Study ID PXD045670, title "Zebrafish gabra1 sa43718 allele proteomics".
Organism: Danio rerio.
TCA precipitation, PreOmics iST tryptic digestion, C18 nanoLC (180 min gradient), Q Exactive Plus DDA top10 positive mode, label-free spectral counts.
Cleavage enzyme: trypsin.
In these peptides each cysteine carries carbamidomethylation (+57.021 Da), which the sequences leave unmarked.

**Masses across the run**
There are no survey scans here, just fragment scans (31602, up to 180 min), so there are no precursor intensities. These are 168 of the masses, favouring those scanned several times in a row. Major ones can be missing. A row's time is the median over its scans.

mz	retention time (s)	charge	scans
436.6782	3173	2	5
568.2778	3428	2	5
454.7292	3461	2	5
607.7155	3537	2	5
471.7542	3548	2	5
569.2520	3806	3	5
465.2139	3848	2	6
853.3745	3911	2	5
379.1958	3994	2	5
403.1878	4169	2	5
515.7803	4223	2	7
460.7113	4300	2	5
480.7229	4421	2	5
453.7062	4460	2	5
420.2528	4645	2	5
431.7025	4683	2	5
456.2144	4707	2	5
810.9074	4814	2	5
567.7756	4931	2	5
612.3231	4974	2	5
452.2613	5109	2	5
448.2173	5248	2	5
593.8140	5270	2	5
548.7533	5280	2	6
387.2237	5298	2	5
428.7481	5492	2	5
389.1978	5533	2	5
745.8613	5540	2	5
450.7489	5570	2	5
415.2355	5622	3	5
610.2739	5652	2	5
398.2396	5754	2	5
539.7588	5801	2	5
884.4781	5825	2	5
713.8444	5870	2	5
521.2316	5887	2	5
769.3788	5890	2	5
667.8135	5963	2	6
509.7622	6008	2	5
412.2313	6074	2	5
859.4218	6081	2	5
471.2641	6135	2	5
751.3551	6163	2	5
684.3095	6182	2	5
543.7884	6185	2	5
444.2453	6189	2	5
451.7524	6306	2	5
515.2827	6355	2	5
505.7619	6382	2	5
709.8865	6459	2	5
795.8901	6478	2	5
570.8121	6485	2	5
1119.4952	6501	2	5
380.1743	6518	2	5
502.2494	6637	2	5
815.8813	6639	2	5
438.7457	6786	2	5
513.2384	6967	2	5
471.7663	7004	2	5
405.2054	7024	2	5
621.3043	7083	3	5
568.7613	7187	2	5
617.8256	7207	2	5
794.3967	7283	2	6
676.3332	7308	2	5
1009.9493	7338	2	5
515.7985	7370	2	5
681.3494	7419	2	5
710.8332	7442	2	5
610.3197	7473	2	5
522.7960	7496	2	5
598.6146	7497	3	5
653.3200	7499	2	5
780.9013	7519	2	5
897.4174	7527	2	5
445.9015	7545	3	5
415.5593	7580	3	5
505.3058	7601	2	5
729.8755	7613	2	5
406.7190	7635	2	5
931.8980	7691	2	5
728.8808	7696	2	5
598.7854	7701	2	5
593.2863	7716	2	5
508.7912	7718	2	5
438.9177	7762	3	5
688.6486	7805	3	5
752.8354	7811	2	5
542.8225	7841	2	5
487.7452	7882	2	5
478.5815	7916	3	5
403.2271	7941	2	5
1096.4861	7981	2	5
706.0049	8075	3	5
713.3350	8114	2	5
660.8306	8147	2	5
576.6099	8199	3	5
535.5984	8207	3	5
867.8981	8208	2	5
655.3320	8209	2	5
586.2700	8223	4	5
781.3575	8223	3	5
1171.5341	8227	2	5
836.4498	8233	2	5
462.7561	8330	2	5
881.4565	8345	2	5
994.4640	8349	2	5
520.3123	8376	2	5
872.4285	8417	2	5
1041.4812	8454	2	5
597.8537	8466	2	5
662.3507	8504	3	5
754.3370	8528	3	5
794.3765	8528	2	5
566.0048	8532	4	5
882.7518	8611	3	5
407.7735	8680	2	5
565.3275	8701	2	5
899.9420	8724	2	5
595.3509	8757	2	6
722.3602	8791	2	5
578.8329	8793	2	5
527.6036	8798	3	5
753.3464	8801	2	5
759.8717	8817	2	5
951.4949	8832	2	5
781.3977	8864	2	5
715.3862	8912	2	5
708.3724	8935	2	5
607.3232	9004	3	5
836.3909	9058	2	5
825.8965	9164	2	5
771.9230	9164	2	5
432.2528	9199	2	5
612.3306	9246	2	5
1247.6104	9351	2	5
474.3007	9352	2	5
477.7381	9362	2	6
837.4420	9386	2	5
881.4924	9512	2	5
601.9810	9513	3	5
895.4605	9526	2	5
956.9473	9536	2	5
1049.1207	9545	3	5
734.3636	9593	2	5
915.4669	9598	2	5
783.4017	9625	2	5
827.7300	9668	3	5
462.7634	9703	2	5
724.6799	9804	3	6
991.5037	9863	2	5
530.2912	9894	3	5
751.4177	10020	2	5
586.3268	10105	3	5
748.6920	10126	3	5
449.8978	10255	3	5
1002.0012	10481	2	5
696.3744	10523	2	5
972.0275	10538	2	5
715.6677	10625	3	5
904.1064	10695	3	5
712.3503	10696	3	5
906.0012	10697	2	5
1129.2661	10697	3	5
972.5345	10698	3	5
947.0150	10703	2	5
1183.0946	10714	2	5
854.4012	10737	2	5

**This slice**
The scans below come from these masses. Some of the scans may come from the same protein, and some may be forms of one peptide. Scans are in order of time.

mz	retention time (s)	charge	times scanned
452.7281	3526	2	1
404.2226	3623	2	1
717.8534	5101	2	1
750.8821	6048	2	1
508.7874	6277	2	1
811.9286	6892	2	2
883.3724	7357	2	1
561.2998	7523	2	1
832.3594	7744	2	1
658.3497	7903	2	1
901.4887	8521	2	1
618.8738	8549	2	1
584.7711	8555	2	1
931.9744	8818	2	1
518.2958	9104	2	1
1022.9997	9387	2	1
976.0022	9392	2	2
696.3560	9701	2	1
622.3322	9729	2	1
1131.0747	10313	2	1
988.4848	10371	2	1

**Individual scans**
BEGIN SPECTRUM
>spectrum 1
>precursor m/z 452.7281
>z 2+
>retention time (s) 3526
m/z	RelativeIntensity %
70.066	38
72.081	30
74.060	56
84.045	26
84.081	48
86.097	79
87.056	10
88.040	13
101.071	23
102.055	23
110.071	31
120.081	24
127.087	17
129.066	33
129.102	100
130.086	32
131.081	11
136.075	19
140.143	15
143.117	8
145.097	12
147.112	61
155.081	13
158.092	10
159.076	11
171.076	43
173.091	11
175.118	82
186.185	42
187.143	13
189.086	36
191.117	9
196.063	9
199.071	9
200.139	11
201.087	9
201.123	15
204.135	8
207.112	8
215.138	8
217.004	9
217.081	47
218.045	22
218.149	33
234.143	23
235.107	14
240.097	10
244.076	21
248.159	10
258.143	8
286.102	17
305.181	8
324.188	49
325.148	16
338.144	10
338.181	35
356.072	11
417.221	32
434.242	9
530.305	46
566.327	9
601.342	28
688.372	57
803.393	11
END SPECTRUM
Possible identities: {"TDSALNQR": 0.99}
From: Polypyrimidine tract-binding protein 2b (ptbp2b, A5PM68)
Peak assignments:
* 175.12 = y1
* 86.10 = imm. L/I
* 688.37 = y6
* 74.06 = a1
* 217.08 = b2
* 530.31 = y4
* 189.09 = a2
* 417.22 = y3
* 601.34 = y5
* 84.05 = imm. Q-17
* 101.07 = imm. Q
* 286.10 = b3-18
* 88.04 = imm. D
* 803.39 = y7
* 87.06 = imm. N
* 158.09 = y1-17
* 199.07 = b2-18

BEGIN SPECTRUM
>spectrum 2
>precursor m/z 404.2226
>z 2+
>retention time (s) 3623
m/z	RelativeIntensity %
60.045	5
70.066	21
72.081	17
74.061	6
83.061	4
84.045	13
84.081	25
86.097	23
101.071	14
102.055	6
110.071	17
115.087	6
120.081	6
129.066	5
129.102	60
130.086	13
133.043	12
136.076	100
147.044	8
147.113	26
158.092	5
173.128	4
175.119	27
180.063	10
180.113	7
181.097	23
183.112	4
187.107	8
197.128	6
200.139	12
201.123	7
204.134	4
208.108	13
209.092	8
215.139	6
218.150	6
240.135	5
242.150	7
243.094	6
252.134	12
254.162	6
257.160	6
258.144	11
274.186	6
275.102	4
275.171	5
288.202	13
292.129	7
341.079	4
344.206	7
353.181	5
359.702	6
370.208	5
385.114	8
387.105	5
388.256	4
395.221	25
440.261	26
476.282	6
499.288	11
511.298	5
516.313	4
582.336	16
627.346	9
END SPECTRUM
Possible identities: unassigned

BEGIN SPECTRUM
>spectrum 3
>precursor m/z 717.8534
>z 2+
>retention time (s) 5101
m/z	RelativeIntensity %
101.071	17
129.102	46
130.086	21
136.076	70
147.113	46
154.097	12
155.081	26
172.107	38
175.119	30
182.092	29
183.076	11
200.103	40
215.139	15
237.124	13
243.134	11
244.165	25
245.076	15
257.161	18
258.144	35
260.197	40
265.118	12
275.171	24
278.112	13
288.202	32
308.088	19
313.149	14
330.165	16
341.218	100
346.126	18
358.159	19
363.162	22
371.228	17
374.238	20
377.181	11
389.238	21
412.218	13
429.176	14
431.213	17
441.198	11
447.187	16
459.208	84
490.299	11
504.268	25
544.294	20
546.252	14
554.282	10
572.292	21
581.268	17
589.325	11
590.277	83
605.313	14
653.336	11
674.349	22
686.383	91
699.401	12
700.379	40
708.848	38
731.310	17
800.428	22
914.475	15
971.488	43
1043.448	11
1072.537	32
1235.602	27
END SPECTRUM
Possible identities: {"QAYTGNNPSQVQK": 0.99}
From: Mitochondrial import receptor subunit TOM70 (tomm70a, Q6PBY6)
Peak assignments:
* 686.38 = y6
* 136.08 = imm. Y
* 129.10 = y1-18
* 147.11 = y1
* 971.49 = y9
* 200.10 = b2
* 172.11 = a2
* 708.85 = p-18^2
* 258.14 = y2-17
* 1072.54 = y10
* 182.09 = b2-18
* 1235.60 = y11
* 275.17 = y2
* 800.43 = y7
* 363.16 = b3
* 130.09 = y1-17
* 374.24 = y3
* 257.16 = y2-18
* 731.31 = b7-18
* 101.07 = a1
* 447.19 = b4-17
* 914.48 = y8
* 313.15 = int. PSQ
* 412.22 = int. PSQV
* 237.12 = int. YT-28
* 265.12 = int. YT
* 589.33 = y5
* 1043.45 = b10-18
* 183.08 = b2-17

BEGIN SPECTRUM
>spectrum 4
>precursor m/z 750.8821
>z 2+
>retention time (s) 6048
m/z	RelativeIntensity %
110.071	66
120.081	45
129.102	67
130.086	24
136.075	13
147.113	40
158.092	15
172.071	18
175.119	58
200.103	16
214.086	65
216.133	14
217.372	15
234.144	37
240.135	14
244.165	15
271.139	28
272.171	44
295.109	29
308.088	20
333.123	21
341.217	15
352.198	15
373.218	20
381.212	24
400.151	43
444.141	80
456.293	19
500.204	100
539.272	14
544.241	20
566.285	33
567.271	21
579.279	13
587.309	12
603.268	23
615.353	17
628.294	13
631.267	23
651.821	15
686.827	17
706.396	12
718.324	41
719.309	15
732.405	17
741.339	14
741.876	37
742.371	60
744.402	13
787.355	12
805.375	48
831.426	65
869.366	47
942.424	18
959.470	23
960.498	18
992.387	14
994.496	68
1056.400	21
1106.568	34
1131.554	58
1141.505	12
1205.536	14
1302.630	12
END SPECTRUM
Possible identities: {"QAAVHYSEGVNVAR": 0.99}
From: Zinc finger CCCH-type-containing 7Bb (zc3h7bb, E7F4T4)
Peak assignments:
* 994.50 = y9
* 110.07 = imm. H
* 831.43 = y8
* 742.37 = p-17^2
* 1131.55 = y10
* 175.12 = y1
* 869.37 = b8-17
* 741.88 = p-18^2
* 566.29 = y10^2
* 271.14 = b3
* 615.35 = y6
* 200.10 = b2
* 158.09 = y1-17
* 352.20 = b4-18
* 744.40 = y7
* 136.08 = imm. Y

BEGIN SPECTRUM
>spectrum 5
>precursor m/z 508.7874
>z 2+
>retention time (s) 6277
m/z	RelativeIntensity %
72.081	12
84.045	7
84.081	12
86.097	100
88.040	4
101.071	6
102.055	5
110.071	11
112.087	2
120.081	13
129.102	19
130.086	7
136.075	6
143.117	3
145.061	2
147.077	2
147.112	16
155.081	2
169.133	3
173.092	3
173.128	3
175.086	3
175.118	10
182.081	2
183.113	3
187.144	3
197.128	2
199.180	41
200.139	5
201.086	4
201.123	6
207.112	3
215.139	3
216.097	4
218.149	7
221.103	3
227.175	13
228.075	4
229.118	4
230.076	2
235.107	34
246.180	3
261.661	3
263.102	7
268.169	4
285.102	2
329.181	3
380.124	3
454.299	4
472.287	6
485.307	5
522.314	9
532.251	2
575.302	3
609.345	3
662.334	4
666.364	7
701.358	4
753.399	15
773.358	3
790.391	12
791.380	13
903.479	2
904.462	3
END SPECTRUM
Possible identities: {"LLSQVEEAK": 0.98}
From: CAP-Gly domain-containing linker protein 1 isoform X1 (clip1a, A0AA54CQ70)
Peak assignments:
* 86.10 = imm. L/I
* 199.18 = a2
* 129.10 = y1-18
* 147.11 = y1
* 227.18 = b2
* 72.08 = imm. V
* 790.39 = y7
* 84.08 = imm. K-17
* 84.05 = imm. E-18
* 130.09 = y1-17
* 218.15 = y2
* 101.07 = imm. Q
* 201.12 = y2-17
* 102.06 = imm. E
* 200.14 = y2-18
* 216.10 = int. SQ
* 201.09 = int. EA
* 229.12 = int. VE
* 575.30 = y5
* 773.36 = y7-17
* 173.09 = int. EA-28
* 329.18 = y3-18
* 903.48 = y8
Likely co-fragmented peptide: DFSGSPLHR [z=2] - y1 175.12, b2 263.10, y4 522.31, y5 609.35, y6 666.36, y7 753.40

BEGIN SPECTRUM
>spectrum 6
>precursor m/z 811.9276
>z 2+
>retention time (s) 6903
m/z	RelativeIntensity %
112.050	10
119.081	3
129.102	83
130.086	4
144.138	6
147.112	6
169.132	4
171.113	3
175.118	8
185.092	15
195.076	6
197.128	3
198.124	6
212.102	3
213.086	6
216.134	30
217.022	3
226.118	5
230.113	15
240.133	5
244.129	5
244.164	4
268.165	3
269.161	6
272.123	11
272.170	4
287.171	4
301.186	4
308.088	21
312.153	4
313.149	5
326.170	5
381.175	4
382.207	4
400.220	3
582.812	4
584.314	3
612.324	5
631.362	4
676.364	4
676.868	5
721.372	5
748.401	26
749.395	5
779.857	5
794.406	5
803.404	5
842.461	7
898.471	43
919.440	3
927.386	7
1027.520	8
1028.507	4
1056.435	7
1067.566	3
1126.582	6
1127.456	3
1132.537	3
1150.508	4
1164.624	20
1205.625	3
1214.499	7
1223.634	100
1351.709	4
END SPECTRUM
Possible identities: {"[Acetyl]-AASKPVEPQSGSGLPR": 0.99}
From: Mitochondrial import receptor subunit TOM70 (tomm70a, Q6PBY6)
Peak assignments:
* 1223.63 = y12
* 898.47 = y9
* 185.09 = b2
* 272.12 = b3
* 1027.52 = y10
* 175.12 = y1
* 269.16 = int. ASK-18
* 1126.58 = y11
* 676.87 = y13^2+i
* 326.17 = int. PVE
* 313.15 = int. PQS
* 244.13 = a3
* 612.32 = y12^2
* 803.40 = p-17^2
* 287.17 = int. ASK
* 676.36 = y13^2
* 382.21 = b4-18
* 272.17 = y2
* 400.22 = b4
* 1205.63 = y12-18
* 268.17 = int. GLP

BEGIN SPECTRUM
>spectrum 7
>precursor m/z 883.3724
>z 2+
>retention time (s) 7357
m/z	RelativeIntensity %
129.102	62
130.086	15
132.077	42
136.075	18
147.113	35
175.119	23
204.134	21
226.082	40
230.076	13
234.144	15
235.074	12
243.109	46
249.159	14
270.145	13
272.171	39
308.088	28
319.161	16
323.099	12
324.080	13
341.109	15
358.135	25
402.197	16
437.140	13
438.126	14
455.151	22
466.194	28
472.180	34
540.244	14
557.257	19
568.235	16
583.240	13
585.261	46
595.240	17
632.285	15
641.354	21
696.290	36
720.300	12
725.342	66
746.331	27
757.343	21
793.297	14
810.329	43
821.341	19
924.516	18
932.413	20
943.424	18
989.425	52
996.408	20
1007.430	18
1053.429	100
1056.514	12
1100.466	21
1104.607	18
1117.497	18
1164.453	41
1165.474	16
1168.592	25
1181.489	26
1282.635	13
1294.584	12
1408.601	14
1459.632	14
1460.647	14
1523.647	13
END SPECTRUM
Possible identities: {"NQDNLQGWNTEM[Oxidation]DGK": 0.99}
From: UMP-CMP kinase (cmpk, Q7ZWE9)
Peak assignments:
* 1053.43 = y9
* 129.10 = y1-18
* 989.43 = y9-64
* 585.26 = b5
* 243.11 = b2
* 810.33 = y7
* 1164.45 = y10-17
* 226.08 = b2-17
* 696.29 = y6
* 147.11 = y1
* 472.18 = b4
* 466.19 = y4
* 746.33 = y7-64
* 1181.49 = y10
* 358.14 = b3
* 455.15 = b4-17
* 204.13 = y2
* 932.41 = y8-64
* 996.41 = y8
* 1117.50 = y10-64
* 595.24 = y5
* 402.20 = y4-64
* 319.16 = y3
* 568.24 = b5-17
* 632.29 = y6-64
* 341.11 = b3-17
* 130.09 = y1-17
* 793.30 = y7-17
* 1408.60 = y12
* 230.08 = int. DN
* 1523.65 = y13
* 1294.58 = y11

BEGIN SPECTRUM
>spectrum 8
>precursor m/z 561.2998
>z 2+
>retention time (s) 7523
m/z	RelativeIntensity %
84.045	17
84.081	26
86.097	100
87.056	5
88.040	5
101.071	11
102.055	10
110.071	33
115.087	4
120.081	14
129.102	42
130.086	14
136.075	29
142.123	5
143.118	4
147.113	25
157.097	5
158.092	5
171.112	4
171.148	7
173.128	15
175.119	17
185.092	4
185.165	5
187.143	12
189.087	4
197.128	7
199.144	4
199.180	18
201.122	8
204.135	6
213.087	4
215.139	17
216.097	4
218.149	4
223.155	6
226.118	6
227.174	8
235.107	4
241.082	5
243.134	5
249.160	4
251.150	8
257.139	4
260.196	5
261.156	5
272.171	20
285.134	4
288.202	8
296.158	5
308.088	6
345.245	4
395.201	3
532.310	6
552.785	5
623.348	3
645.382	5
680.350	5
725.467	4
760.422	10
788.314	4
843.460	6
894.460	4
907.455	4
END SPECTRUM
Possible identities: {"LTM[Oxidation]DLANSLK": 0.99}
From: CAP-Gly domain-containing linker protein 1 isoform X1 (clip1a, A0AA54CQ70)
Peak assignments:
* 86.10 = imm. L/I
* 129.10 = y1-18
* 84.08 = imm. K-17
* 147.11 = y1
* 215.14 = b2
* 130.09 = y1-17
* 187.14 = a2
* 760.42 = y7
* 197.13 = b2-18
* 532.31 = y5
* 843.46 = y8-64
* 88.04 = imm. D
* 552.79 = p-17^2
* 260.20 = y2
* 87.06 = imm. N
* 645.38 = y6
* 907.46 = y8

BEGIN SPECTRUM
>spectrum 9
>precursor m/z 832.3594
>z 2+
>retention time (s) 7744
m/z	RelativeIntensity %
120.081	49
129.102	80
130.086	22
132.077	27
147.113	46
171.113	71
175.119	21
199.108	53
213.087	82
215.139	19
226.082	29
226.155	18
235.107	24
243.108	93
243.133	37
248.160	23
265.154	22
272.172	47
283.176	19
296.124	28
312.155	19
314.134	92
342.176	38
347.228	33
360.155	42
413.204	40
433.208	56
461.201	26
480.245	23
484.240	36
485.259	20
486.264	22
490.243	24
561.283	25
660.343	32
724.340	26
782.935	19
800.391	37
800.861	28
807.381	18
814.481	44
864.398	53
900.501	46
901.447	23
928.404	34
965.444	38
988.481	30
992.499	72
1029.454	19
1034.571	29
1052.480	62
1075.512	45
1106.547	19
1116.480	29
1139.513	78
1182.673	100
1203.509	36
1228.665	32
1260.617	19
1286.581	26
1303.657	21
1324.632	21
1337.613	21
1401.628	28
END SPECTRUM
Possible identities: {"TPDFSSTGM[Oxidation]YAAM[Oxidation]PR": 0.99}
From: Glycine amidinotransferase, mitochondrial (gatm, Q6PH19)
Peak assignments:
* 314.13 = b3
* 1139.51 = y11-64
* 171.11 = a2
* 1052.48 = y10-64
* 433.21 = a4
* 199.11 = b2
* 864.40 = y8-64
* 120.08 = imm. F
* 272.17 = y2
* 360.16 = int. PDF
* 965.44 = y9-64
* 1203.51 = y11
* 928.40 = y8
* 660.34 = y6-64
* 1116.48 = y10
* 296.12 = b3-18
* 1286.58 = y12-64
* 461.20 = b4
* 724.34 = y6
* 561.28 = y5
* 490.24 = y4
* 175.12 = y1
* 1029.45 = y9
* 807.38 = y7-64

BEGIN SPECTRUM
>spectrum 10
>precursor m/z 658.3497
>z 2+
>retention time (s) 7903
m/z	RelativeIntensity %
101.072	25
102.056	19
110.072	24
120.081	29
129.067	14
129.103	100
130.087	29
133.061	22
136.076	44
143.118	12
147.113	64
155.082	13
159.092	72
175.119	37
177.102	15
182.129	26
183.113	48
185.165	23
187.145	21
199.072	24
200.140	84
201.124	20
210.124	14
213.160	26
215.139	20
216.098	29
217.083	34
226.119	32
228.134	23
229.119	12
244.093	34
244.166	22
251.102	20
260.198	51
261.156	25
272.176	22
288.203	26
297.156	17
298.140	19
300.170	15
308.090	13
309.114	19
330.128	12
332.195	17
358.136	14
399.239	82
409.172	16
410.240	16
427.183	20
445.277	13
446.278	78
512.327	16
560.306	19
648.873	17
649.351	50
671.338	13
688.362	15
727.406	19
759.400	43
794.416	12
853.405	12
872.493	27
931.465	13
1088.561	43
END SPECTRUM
Possible identities: {"QVSELAQDLANK": 0.99}
From: Zinc finger CCCH-type-containing 7Bb (zc3h7bb, E7F4T4)
Peak assignments:
* 129.10 = y1-18
* 200.14 = a2
* 147.11 = y1
* 649.35 = p-18^2
* 759.40 = y7
* 1088.56 = y10
* 130.09 = y1-17
* 872.49 = y8
* 101.07 = a1
* 261.16 = y2
* 228.13 = b2
* 427.18 = b4-17
* 560.31 = y5
* 298.14 = b3-17
* 102.06 = imm. E
* 297.16 = b3-18
* 332.20 = y3
* 688.36 = y6
* 210.12 = b2-18
* 445.28 = y4
* 671.34 = y6-17
* 853.41 = b8-18

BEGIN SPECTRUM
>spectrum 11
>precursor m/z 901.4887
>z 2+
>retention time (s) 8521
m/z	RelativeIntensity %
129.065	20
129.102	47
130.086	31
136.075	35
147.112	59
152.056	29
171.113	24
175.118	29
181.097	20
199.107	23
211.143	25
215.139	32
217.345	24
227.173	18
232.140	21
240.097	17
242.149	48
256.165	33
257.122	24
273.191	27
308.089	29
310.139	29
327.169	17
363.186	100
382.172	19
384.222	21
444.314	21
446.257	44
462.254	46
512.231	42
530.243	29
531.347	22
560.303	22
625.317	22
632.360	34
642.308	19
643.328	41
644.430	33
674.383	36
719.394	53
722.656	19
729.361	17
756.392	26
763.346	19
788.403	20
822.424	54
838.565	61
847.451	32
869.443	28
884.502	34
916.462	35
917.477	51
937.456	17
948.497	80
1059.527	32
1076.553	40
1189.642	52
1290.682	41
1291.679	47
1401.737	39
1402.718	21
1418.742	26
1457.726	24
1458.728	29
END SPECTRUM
Possible identities: {"AALQQTLQTQSGLVSEK": 0.99}
From: CAP-Gly domain-containing linker protein 1 isoform X1 (clip1a, A0AA54CQ70)
Peak assignments:
* 363.19 = y3
* 948.50 = y9
* 147.11 = y1
* 719.39 = y7
* 1189.64 = y11
* 129.10 = y1-18
* 1291.68 = y12+i
* 462.25 = y4
* 1290.68 = y12
* 1076.55 = y10
* 632.36 = y6
* 256.17 = b3
* 847.45 = y8
* 1059.53 = y10-17
* 130.09 = y1-17
* 1418.74 = y13
* 384.22 = b4

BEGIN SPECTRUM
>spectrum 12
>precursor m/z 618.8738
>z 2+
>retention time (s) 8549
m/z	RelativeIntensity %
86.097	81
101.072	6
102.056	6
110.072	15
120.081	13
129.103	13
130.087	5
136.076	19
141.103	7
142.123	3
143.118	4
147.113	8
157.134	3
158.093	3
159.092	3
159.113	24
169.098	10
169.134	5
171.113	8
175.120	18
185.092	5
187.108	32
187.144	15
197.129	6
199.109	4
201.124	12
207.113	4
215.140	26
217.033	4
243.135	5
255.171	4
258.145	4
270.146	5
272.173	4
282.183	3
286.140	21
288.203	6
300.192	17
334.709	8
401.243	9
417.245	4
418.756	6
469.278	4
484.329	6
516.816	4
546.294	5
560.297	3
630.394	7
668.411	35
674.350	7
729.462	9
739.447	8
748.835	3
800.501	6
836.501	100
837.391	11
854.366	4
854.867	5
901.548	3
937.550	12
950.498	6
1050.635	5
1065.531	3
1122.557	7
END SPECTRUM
Possible identities: {"SVLTPAPSPVLR": 0.90}
From: Polypyrimidine tract-binding protein 2b (ptbp2b, A5PM68)
Peak assignments:
* 836.50 = y8
* 86.10 = imm. L/I
* 668.41 = y6
* 187.11 = b2
* 215.14 = int. LT
* 159.11 = a2
* 175.12 = y1
* 300.19 = b3
* 187.14 = int. LT-28
* 937.55 = y9
* 169.10 = b2-18
* 401.24 = b4
* 739.45 = y7
* 171.11 = int. TP-28
* 334.71 = y6^2
* 484.33 = y4
* 288.20 = y2
* 197.13 = int. PV
* 418.76 = y8^2
* 1050.64 = y10
* 185.09 = int. PS
* 270.15 = int. TPA
* 169.13 = int. PV-28
* 199.11 = int. TP
* 469.28 = y9^2
* 516.82 = y10-18^2
* 282.18 = b3-18
* 158.09 = y1-17

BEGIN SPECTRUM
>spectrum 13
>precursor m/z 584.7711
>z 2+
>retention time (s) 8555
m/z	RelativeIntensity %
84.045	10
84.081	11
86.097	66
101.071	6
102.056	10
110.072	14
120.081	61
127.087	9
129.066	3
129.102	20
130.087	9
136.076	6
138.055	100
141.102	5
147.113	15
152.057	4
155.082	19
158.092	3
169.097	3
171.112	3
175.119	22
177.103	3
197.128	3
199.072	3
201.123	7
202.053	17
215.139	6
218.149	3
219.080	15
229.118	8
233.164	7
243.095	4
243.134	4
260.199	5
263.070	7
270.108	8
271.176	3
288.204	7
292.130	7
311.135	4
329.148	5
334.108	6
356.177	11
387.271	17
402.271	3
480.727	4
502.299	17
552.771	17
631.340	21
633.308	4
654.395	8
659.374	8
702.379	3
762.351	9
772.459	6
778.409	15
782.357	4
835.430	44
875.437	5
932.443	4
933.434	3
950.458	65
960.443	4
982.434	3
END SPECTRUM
Possible identities: {"AM[Oxidation]DGFEDVIR": 0.99}
From: Mitochondrial import receptor subunit TOM70 (tomm70a, Q6PBY6)
Peak assignments:
* 86.10 = imm. L/I
* 950.46 = y8
* 120.08 = imm. F
* 835.43 = y7
* 175.12 = y1
* 631.34 = y5
* 155.08 = b2-64
* 502.30 = y4
* 387.27 = y3
* 552.77 = p-64^2
* 778.41 = y6
* 219.08 = b2
* 102.06 = imm. E
* 84.05 = imm. E-18
* 270.11 = b3-64
* 288.20 = y2
* 263.07 = int. M[Oxidation]D
* 334.11 = b3
* 932.44 = y8-18
* 158.09 = y1-17
* 271.18 = y2-17
* 933.43 = y8-17
Likely co-fragmented peptide: APGGHFTNAEIEQALAK [z=3] - y1 147.11, b2 169.10, y2 218.15, y4 402.27, y6 659.37, y7 772.46, b8 782.36, b10 982.43

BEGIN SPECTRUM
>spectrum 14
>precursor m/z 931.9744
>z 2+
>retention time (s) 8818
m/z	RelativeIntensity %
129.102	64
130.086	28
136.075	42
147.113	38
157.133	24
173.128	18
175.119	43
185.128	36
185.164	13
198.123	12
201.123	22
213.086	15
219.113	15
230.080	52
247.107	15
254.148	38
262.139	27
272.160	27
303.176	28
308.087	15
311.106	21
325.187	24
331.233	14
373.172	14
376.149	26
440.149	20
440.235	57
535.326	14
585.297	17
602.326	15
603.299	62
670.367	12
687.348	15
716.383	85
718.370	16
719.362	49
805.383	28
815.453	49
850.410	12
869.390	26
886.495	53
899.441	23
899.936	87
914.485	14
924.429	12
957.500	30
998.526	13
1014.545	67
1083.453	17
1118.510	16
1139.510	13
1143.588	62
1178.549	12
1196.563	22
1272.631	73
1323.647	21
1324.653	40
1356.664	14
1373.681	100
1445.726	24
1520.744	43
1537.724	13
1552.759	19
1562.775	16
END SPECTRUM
Possible identities: {"LASAFTEEQAVLYHQR": 0.99}
From: Signal recognition particle subunit SRP68 (srp68, A7YYE9)
Peak assignments:
* 1373.68 = y11
* 716.38 = y5
* 1272.63 = y10
* 1014.55 = y8
* 1143.59 = y9
* 603.30 = y4
* 440.24 = y3
* 886.50 = y7
* 815.45 = y6
* 175.12 = y1
* 1520.74 = y12
* 136.08 = imm. Y
* 254.15 = b3-18
* 185.13 = b2
* 303.18 = y2
* 272.16 = b3
* 325.19 = b4-18
* 157.13 = a2
* 687.35 = y11^2
* 219.11 = int. AF
* 1356.66 = y11-17

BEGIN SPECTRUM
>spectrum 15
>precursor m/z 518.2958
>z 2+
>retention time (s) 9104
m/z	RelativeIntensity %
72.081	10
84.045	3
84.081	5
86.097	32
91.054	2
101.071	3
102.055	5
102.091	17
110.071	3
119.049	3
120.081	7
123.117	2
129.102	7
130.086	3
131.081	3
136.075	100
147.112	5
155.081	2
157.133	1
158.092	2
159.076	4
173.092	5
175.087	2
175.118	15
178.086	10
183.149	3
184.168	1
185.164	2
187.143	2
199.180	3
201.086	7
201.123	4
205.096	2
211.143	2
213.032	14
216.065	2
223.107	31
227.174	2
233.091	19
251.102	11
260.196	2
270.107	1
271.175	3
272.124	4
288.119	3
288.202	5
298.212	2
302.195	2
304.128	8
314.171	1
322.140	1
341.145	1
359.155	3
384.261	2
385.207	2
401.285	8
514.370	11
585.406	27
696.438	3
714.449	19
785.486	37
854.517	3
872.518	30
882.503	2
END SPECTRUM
Possible identities: {"YSAEALLLR": 0.99}
From: Mitochondrial import receptor subunit TOM70 (tomm70a, Q6PBY6)
Peak assignments:
* 136.08 = imm. Y
* 785.49 = y7
* 86.10 = imm. L/I
* 223.11 = a2
* 872.52 = y8
* 585.41 = y5
* 714.45 = y6
* 233.09 = b2-18
* 175.12 = y1
* 514.37 = y4
* 251.10 = b2
* 304.13 = b3-18
* 401.29 = y3
* 201.09 = int. AE
* 288.20 = y2
* 102.06 = imm. E
* 173.09 = int. AE-28
* 159.08 = int. SA
* 272.12 = int. AEA
* 199.18 = int. LL-28
* 84.05 = imm. E-18
* 131.08 = int. SA-28
* 288.12 = int. SAE
* 271.18 = y2-17
* 696.44 = y6-18
* 359.16 = int. SAEA
* 227.17 = int. LL
* 385.21 = int. AEAL
* 384.26 = y3-17
* 158.09 = y1-17
* 298.21 = int. ALL
* 322.14 = b3
* 270.11 = int. SAE-18
* 314.17 = int. EAL

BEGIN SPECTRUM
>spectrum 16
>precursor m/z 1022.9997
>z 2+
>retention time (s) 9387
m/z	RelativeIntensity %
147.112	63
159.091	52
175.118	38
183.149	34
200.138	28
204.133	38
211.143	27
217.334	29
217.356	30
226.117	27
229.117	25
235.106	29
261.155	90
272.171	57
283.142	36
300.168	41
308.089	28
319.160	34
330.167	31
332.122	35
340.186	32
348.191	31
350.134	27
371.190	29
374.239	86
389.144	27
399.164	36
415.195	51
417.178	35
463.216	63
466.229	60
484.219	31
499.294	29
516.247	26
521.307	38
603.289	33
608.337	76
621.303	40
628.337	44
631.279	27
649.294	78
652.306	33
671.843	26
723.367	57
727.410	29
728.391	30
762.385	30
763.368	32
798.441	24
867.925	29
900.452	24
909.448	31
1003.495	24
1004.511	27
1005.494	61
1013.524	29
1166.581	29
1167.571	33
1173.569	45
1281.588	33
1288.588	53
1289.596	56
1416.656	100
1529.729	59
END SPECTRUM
Possible identities: {"WTEVIQDCSQAVELNPR": 0.90}
From: Mitochondrial import receptor subunit TOM70 (tomm70a, Q6PBY6)
Peak assignments:
* 1416.66 = y12
* 1529.73 = y13
* 272.17 = y2
* 1289.60 = y11+i
* 1288.59 = y11
* 159.09 = imm. W
* 1173.57 = y10
* 628.34 = y5
* 175.12 = y1
* 399.16 = b3-18
* 417.18 = b3
* 727.41 = y6
* 1013.52 = y9
* 499.29 = y4
* 516.25 = b4
* 798.44 = y7

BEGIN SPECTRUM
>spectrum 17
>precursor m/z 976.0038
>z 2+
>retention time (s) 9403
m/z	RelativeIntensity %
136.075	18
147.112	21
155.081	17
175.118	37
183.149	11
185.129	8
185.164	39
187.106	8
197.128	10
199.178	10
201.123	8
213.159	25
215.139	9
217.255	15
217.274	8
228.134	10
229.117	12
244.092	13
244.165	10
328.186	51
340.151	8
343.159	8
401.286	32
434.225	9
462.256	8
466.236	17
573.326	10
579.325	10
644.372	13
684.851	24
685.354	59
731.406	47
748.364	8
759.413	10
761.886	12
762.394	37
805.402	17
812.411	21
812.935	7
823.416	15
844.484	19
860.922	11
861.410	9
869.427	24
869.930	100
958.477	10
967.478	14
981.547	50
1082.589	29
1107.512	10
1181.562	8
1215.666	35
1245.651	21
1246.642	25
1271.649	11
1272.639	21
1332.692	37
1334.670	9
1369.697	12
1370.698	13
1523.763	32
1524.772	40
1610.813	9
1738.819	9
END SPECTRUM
Possible identities: {"IVENYSYTHLSAGDLLR": 0.99}
From: UMP-CMP kinase (cmpk, Q7ZWE9)
Peak assignments:
* 869.93 = y15^2
* 981.55 = y9
* 731.41 = y7
* 185.16 = a2
* 175.12 = y1
* 1332.69 = y12
* 401.29 = y3
* 1082.59 = y10
* 213.16 = b2
* 1245.65 = y11
* 844.48 = y8
* 136.08 = imm. Y
* 805.40 = y14^2
* 967.48 = p-17^2
* 644.37 = y6
* 244.09 = int. EN
* 229.12 = int. VE
* 860.92 = y15-18^2
* 1107.51 = b9
* 573.33 = y5
* 1738.82 = y15
* 861.41 = y15-17^2
* 343.16 = int. VEN
* 201.12 = int. LS

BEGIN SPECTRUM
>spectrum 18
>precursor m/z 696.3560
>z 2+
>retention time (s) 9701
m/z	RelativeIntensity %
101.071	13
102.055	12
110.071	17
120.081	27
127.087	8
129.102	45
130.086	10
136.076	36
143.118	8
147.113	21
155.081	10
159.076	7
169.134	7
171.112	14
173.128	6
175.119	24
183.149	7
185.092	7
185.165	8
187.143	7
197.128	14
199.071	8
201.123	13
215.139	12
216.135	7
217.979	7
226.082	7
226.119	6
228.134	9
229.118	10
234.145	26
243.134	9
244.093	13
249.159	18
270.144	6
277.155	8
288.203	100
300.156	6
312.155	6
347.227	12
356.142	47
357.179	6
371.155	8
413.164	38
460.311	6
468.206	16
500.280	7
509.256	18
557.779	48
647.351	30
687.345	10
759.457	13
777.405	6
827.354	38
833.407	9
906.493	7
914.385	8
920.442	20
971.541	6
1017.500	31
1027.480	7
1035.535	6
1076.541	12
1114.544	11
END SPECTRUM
Possible identities: {"QDLEM[Oxidation]GLELISK": 0.99}
From: Mitochondrial import receptor subunit TOM70 (tomm70a, Q6PBY6)
Peak assignments:
* 129.10 = y1-18
* 234.15 = y2
* 147.11 = y1
* 468.21 = b4-18
* 244.09 = b2
* 759.46 = y7
* 101.07 = a1
* 347.23 = y3
* 102.06 = imm. E
* 687.35 = p-18^2
* 130.09 = y1-17
* 914.39 = b8-18
* 906.49 = y8
* 216.14 = y2-18
* 226.08 = b2-18
* 1027.48 = b9-18
* 1035.54 = y9
* 971.54 = y9-64
* 357.18 = b3
* 460.31 = y4
Likely co-fragmented peptide: LYPPSADFPDLR [z=2] - y1 175.12, b2 277.16, y2 288.20, y4 500.28, y5 647.35, y7 833.41, y8 920.44, y9 1017.50, y10 1114.54

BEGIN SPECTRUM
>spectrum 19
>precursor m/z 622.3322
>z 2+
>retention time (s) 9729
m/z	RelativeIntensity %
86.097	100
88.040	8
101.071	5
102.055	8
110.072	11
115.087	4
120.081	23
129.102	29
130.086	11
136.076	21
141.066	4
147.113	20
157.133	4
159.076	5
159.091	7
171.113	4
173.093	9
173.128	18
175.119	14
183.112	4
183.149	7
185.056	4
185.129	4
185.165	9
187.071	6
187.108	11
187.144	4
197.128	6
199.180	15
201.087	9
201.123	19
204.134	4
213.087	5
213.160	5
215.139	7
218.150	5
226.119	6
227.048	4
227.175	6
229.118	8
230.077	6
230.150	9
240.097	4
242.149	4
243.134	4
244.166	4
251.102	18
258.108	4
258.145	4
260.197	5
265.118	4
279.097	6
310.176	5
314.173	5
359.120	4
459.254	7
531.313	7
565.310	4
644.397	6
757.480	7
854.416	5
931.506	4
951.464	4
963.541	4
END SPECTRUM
Possible identities: {"DNEQLLAELAK": 0.99}
From: CAP-Gly domain-containing linker protein 1 isoform X1 (clip1a, A0AA54CQ70)
Peak assignments:
* 86.10 = imm. L/I
* 129.10 = y1-18
* 147.11 = y1
* 201.12 = y2-17
* 130.09 = y1-17
* 102.06 = imm. E
* 88.04 = a1
* 757.48 = y7
* 531.31 = y5
* 644.40 = y6
* 230.08 = b2
* 218.15 = y2
* 101.07 = imm. Q
* 314.17 = int. LAE
* 359.12 = b3

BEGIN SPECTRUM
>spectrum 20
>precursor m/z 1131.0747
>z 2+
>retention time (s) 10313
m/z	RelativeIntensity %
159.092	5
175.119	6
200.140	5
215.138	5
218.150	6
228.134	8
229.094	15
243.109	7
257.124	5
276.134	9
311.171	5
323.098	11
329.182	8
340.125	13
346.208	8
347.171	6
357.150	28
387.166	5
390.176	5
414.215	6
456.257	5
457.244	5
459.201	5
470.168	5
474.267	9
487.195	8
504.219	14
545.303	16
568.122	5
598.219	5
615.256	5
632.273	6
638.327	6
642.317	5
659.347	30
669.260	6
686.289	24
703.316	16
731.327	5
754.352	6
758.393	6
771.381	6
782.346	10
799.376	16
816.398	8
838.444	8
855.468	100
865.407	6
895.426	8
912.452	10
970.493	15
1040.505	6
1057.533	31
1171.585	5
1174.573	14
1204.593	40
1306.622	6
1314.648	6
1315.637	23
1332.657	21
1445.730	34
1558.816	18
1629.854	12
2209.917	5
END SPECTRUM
Possible identities: {"NNQFQALLQFSDPVNAQQAK": 0.99}
From: Polypyrimidine tract-binding protein 2b (ptbp2b, A5PM68)
Peak assignments:
* 855.47 = y8
* 1445.73 = y13
* 1057.53 = b9
* 659.35 = y6
* 357.15 = b3
* 686.29 = b6-17
* 1315.64 = y12-17
* 1332.66 = y12
* 1558.82 = y14
* 703.32 = b6
* 799.38 = b7-17
* 545.30 = y5
* 970.49 = y9
* 229.09 = b2
* 504.22 = b4
* 340.13 = b3-17
* 1629.85 = y15
* 912.45 = b8-17
* 474.27 = y4
* 276.13 = int. QF
* 329.18 = y3-17
* 838.44 = y8-17
* 346.21 = y3
* 816.40 = b7
* 487.20 = b4-17
* 243.11 = int. NQ
* 1314.65 = y12-18
* 638.33 = int. PVNAQQ
* 1040.51 = b9-17
* 218.15 = y2
* 347.17 = int. FQA
* 632.27 = b5
* 615.26 = b5-17
* 311.17 = int. PVN
* 457.24 = y4-17
* 390.18 = int. NQF
* 200.14 = y2-18
* 456.26 = y4-18
* 257.12 = int. QQ
* 642.32 = y6-17

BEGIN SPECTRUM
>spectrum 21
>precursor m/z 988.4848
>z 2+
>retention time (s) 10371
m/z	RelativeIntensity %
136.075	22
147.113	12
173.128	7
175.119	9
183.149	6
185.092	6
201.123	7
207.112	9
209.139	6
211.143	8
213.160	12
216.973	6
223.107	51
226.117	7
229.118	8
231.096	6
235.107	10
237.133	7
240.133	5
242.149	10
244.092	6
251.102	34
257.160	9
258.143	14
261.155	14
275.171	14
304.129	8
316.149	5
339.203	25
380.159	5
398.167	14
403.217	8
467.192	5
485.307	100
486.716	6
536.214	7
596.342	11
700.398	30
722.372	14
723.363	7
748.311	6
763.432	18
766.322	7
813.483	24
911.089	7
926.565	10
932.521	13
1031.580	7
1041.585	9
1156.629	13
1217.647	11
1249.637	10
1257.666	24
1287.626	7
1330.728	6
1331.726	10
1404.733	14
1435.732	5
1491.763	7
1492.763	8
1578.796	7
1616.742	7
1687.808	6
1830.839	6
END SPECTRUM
Possible identities: {"SYFSSFTDDIISQPLQK": 0.99}
From: Mitochondrial import receptor subunit TOM70 (tomm70a, Q6PBY6)
Peak assignments:
* 485.31 = y4
* 223.11 = a2
* 251.10 = b2
* 700.40 = y6
* 339.20 = int. QPL
* 813.48 = y7
* 1257.67 = y11
* 136.08 = imm. Y
* 275.17 = y2
* 258.14 = y2-17
* 398.17 = b3
* 1404.73 = y12
* 147.11 = y1
* 596.34 = y5-17
* 926.57 = y8
* 235.11 = int. FS
* 242.15 = int. LQ
* 1041.59 = y9
* 257.16 = y2-18
* 207.11 = int. FS-28
* 211.14 = int. PL
* 1492.76 = y13+i
* 229.12 = int. DI
* 1578.80 = y14
* 226.12 = int. QP
* 173.13 = int. IS-28
* 201.12 = int. IS
* 1491.76 = y13
* 183.15 = int. PL-28
* 380.16 = b3-18
* 467.19 = b4-18

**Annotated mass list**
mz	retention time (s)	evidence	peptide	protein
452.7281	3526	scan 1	TDSALNQR	ptbp2b
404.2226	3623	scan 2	unknown	-
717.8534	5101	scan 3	QAYTGNNPSQVQK	tomm70a
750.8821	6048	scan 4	QAAVHYSEGVNVAR	zc3h7bb
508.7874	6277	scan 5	LLSQVEEAK	clip1a
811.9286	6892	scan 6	[Acetyl]-AASKPVEPQSGSGLPR	tomm70a
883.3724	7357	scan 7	NQDNLQGWNTEM[Oxidation]DGK	cmpk
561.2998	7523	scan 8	LTM[Oxidation]DLANSLK	clip1a
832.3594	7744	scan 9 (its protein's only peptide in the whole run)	TPDFSSTGM[Oxidation]YAAM[Oxidation]PR	gatm (rests on one peptide)
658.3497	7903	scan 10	QVSELAQDLANK	zc3h7bb
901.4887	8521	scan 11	AALQQTLQTQSGLVSEK	clip1a
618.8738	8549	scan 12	SVLTPAPSPVLR	ptbp2b
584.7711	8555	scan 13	AM[Oxidation]DGFEDVIR	tomm70a
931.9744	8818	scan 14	LASAFTEEQAVLYHQR	srp68
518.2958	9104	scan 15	YSAEALLLR	tomm70a
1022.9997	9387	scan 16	WTEVIQDCSQAVELNPR	tomm70a
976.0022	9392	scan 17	IVENYSYTHLSAGDLLR	cmpk
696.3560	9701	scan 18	QDLEM[Oxidation]GLELISK	tomm70a
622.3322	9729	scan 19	DNEQLLAELAK	clip1a
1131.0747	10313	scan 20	NNQFQALLQFSDPVNAQQAK	ptbp2b
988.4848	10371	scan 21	SYFSSFTDDIISQPLQK	tomm70a

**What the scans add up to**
- Scans 1, 12 and 20: 3 peptides of Polypyrimidine tract-binding protein 2b (ptbp2b, A5PM68). These scans cover residues 133-140, 165-176 and 210-229 of its 538 residues.
- Scans 3, 6, 13, 15, 16, 18 and 21: 7 peptides of Mitochondrial import receptor subunit TOM70 (tomm70a, Q6PBY6). These scans cover residues 2-17, 139-155, 229-245, 297-305, 418-440 and 495-506 of its 578 residues.
- Scans 4 and 10: 2 peptides of Zinc finger CCCH-type-containing 7Bb (zc3h7bb, E7F4T4). These scans cover residues 57-70 and 154-165 of its 904 residues.
- Scans 5, 8, 11 and 19: 4 peptides of CAP-Gly domain-containing linker protein 1 isoform X1 (clip1a, A0AA54CQ70). These scans cover residues 572-582, 751-759, 1174-1190 and 1253-1262 of its 1569 residues.
- Scans 7 and 17: 2 peptides of UMP-CMP kinase (cmpk, Q7ZWE9). These scans cover residues 23-39 and 97-111 of its 196 residues.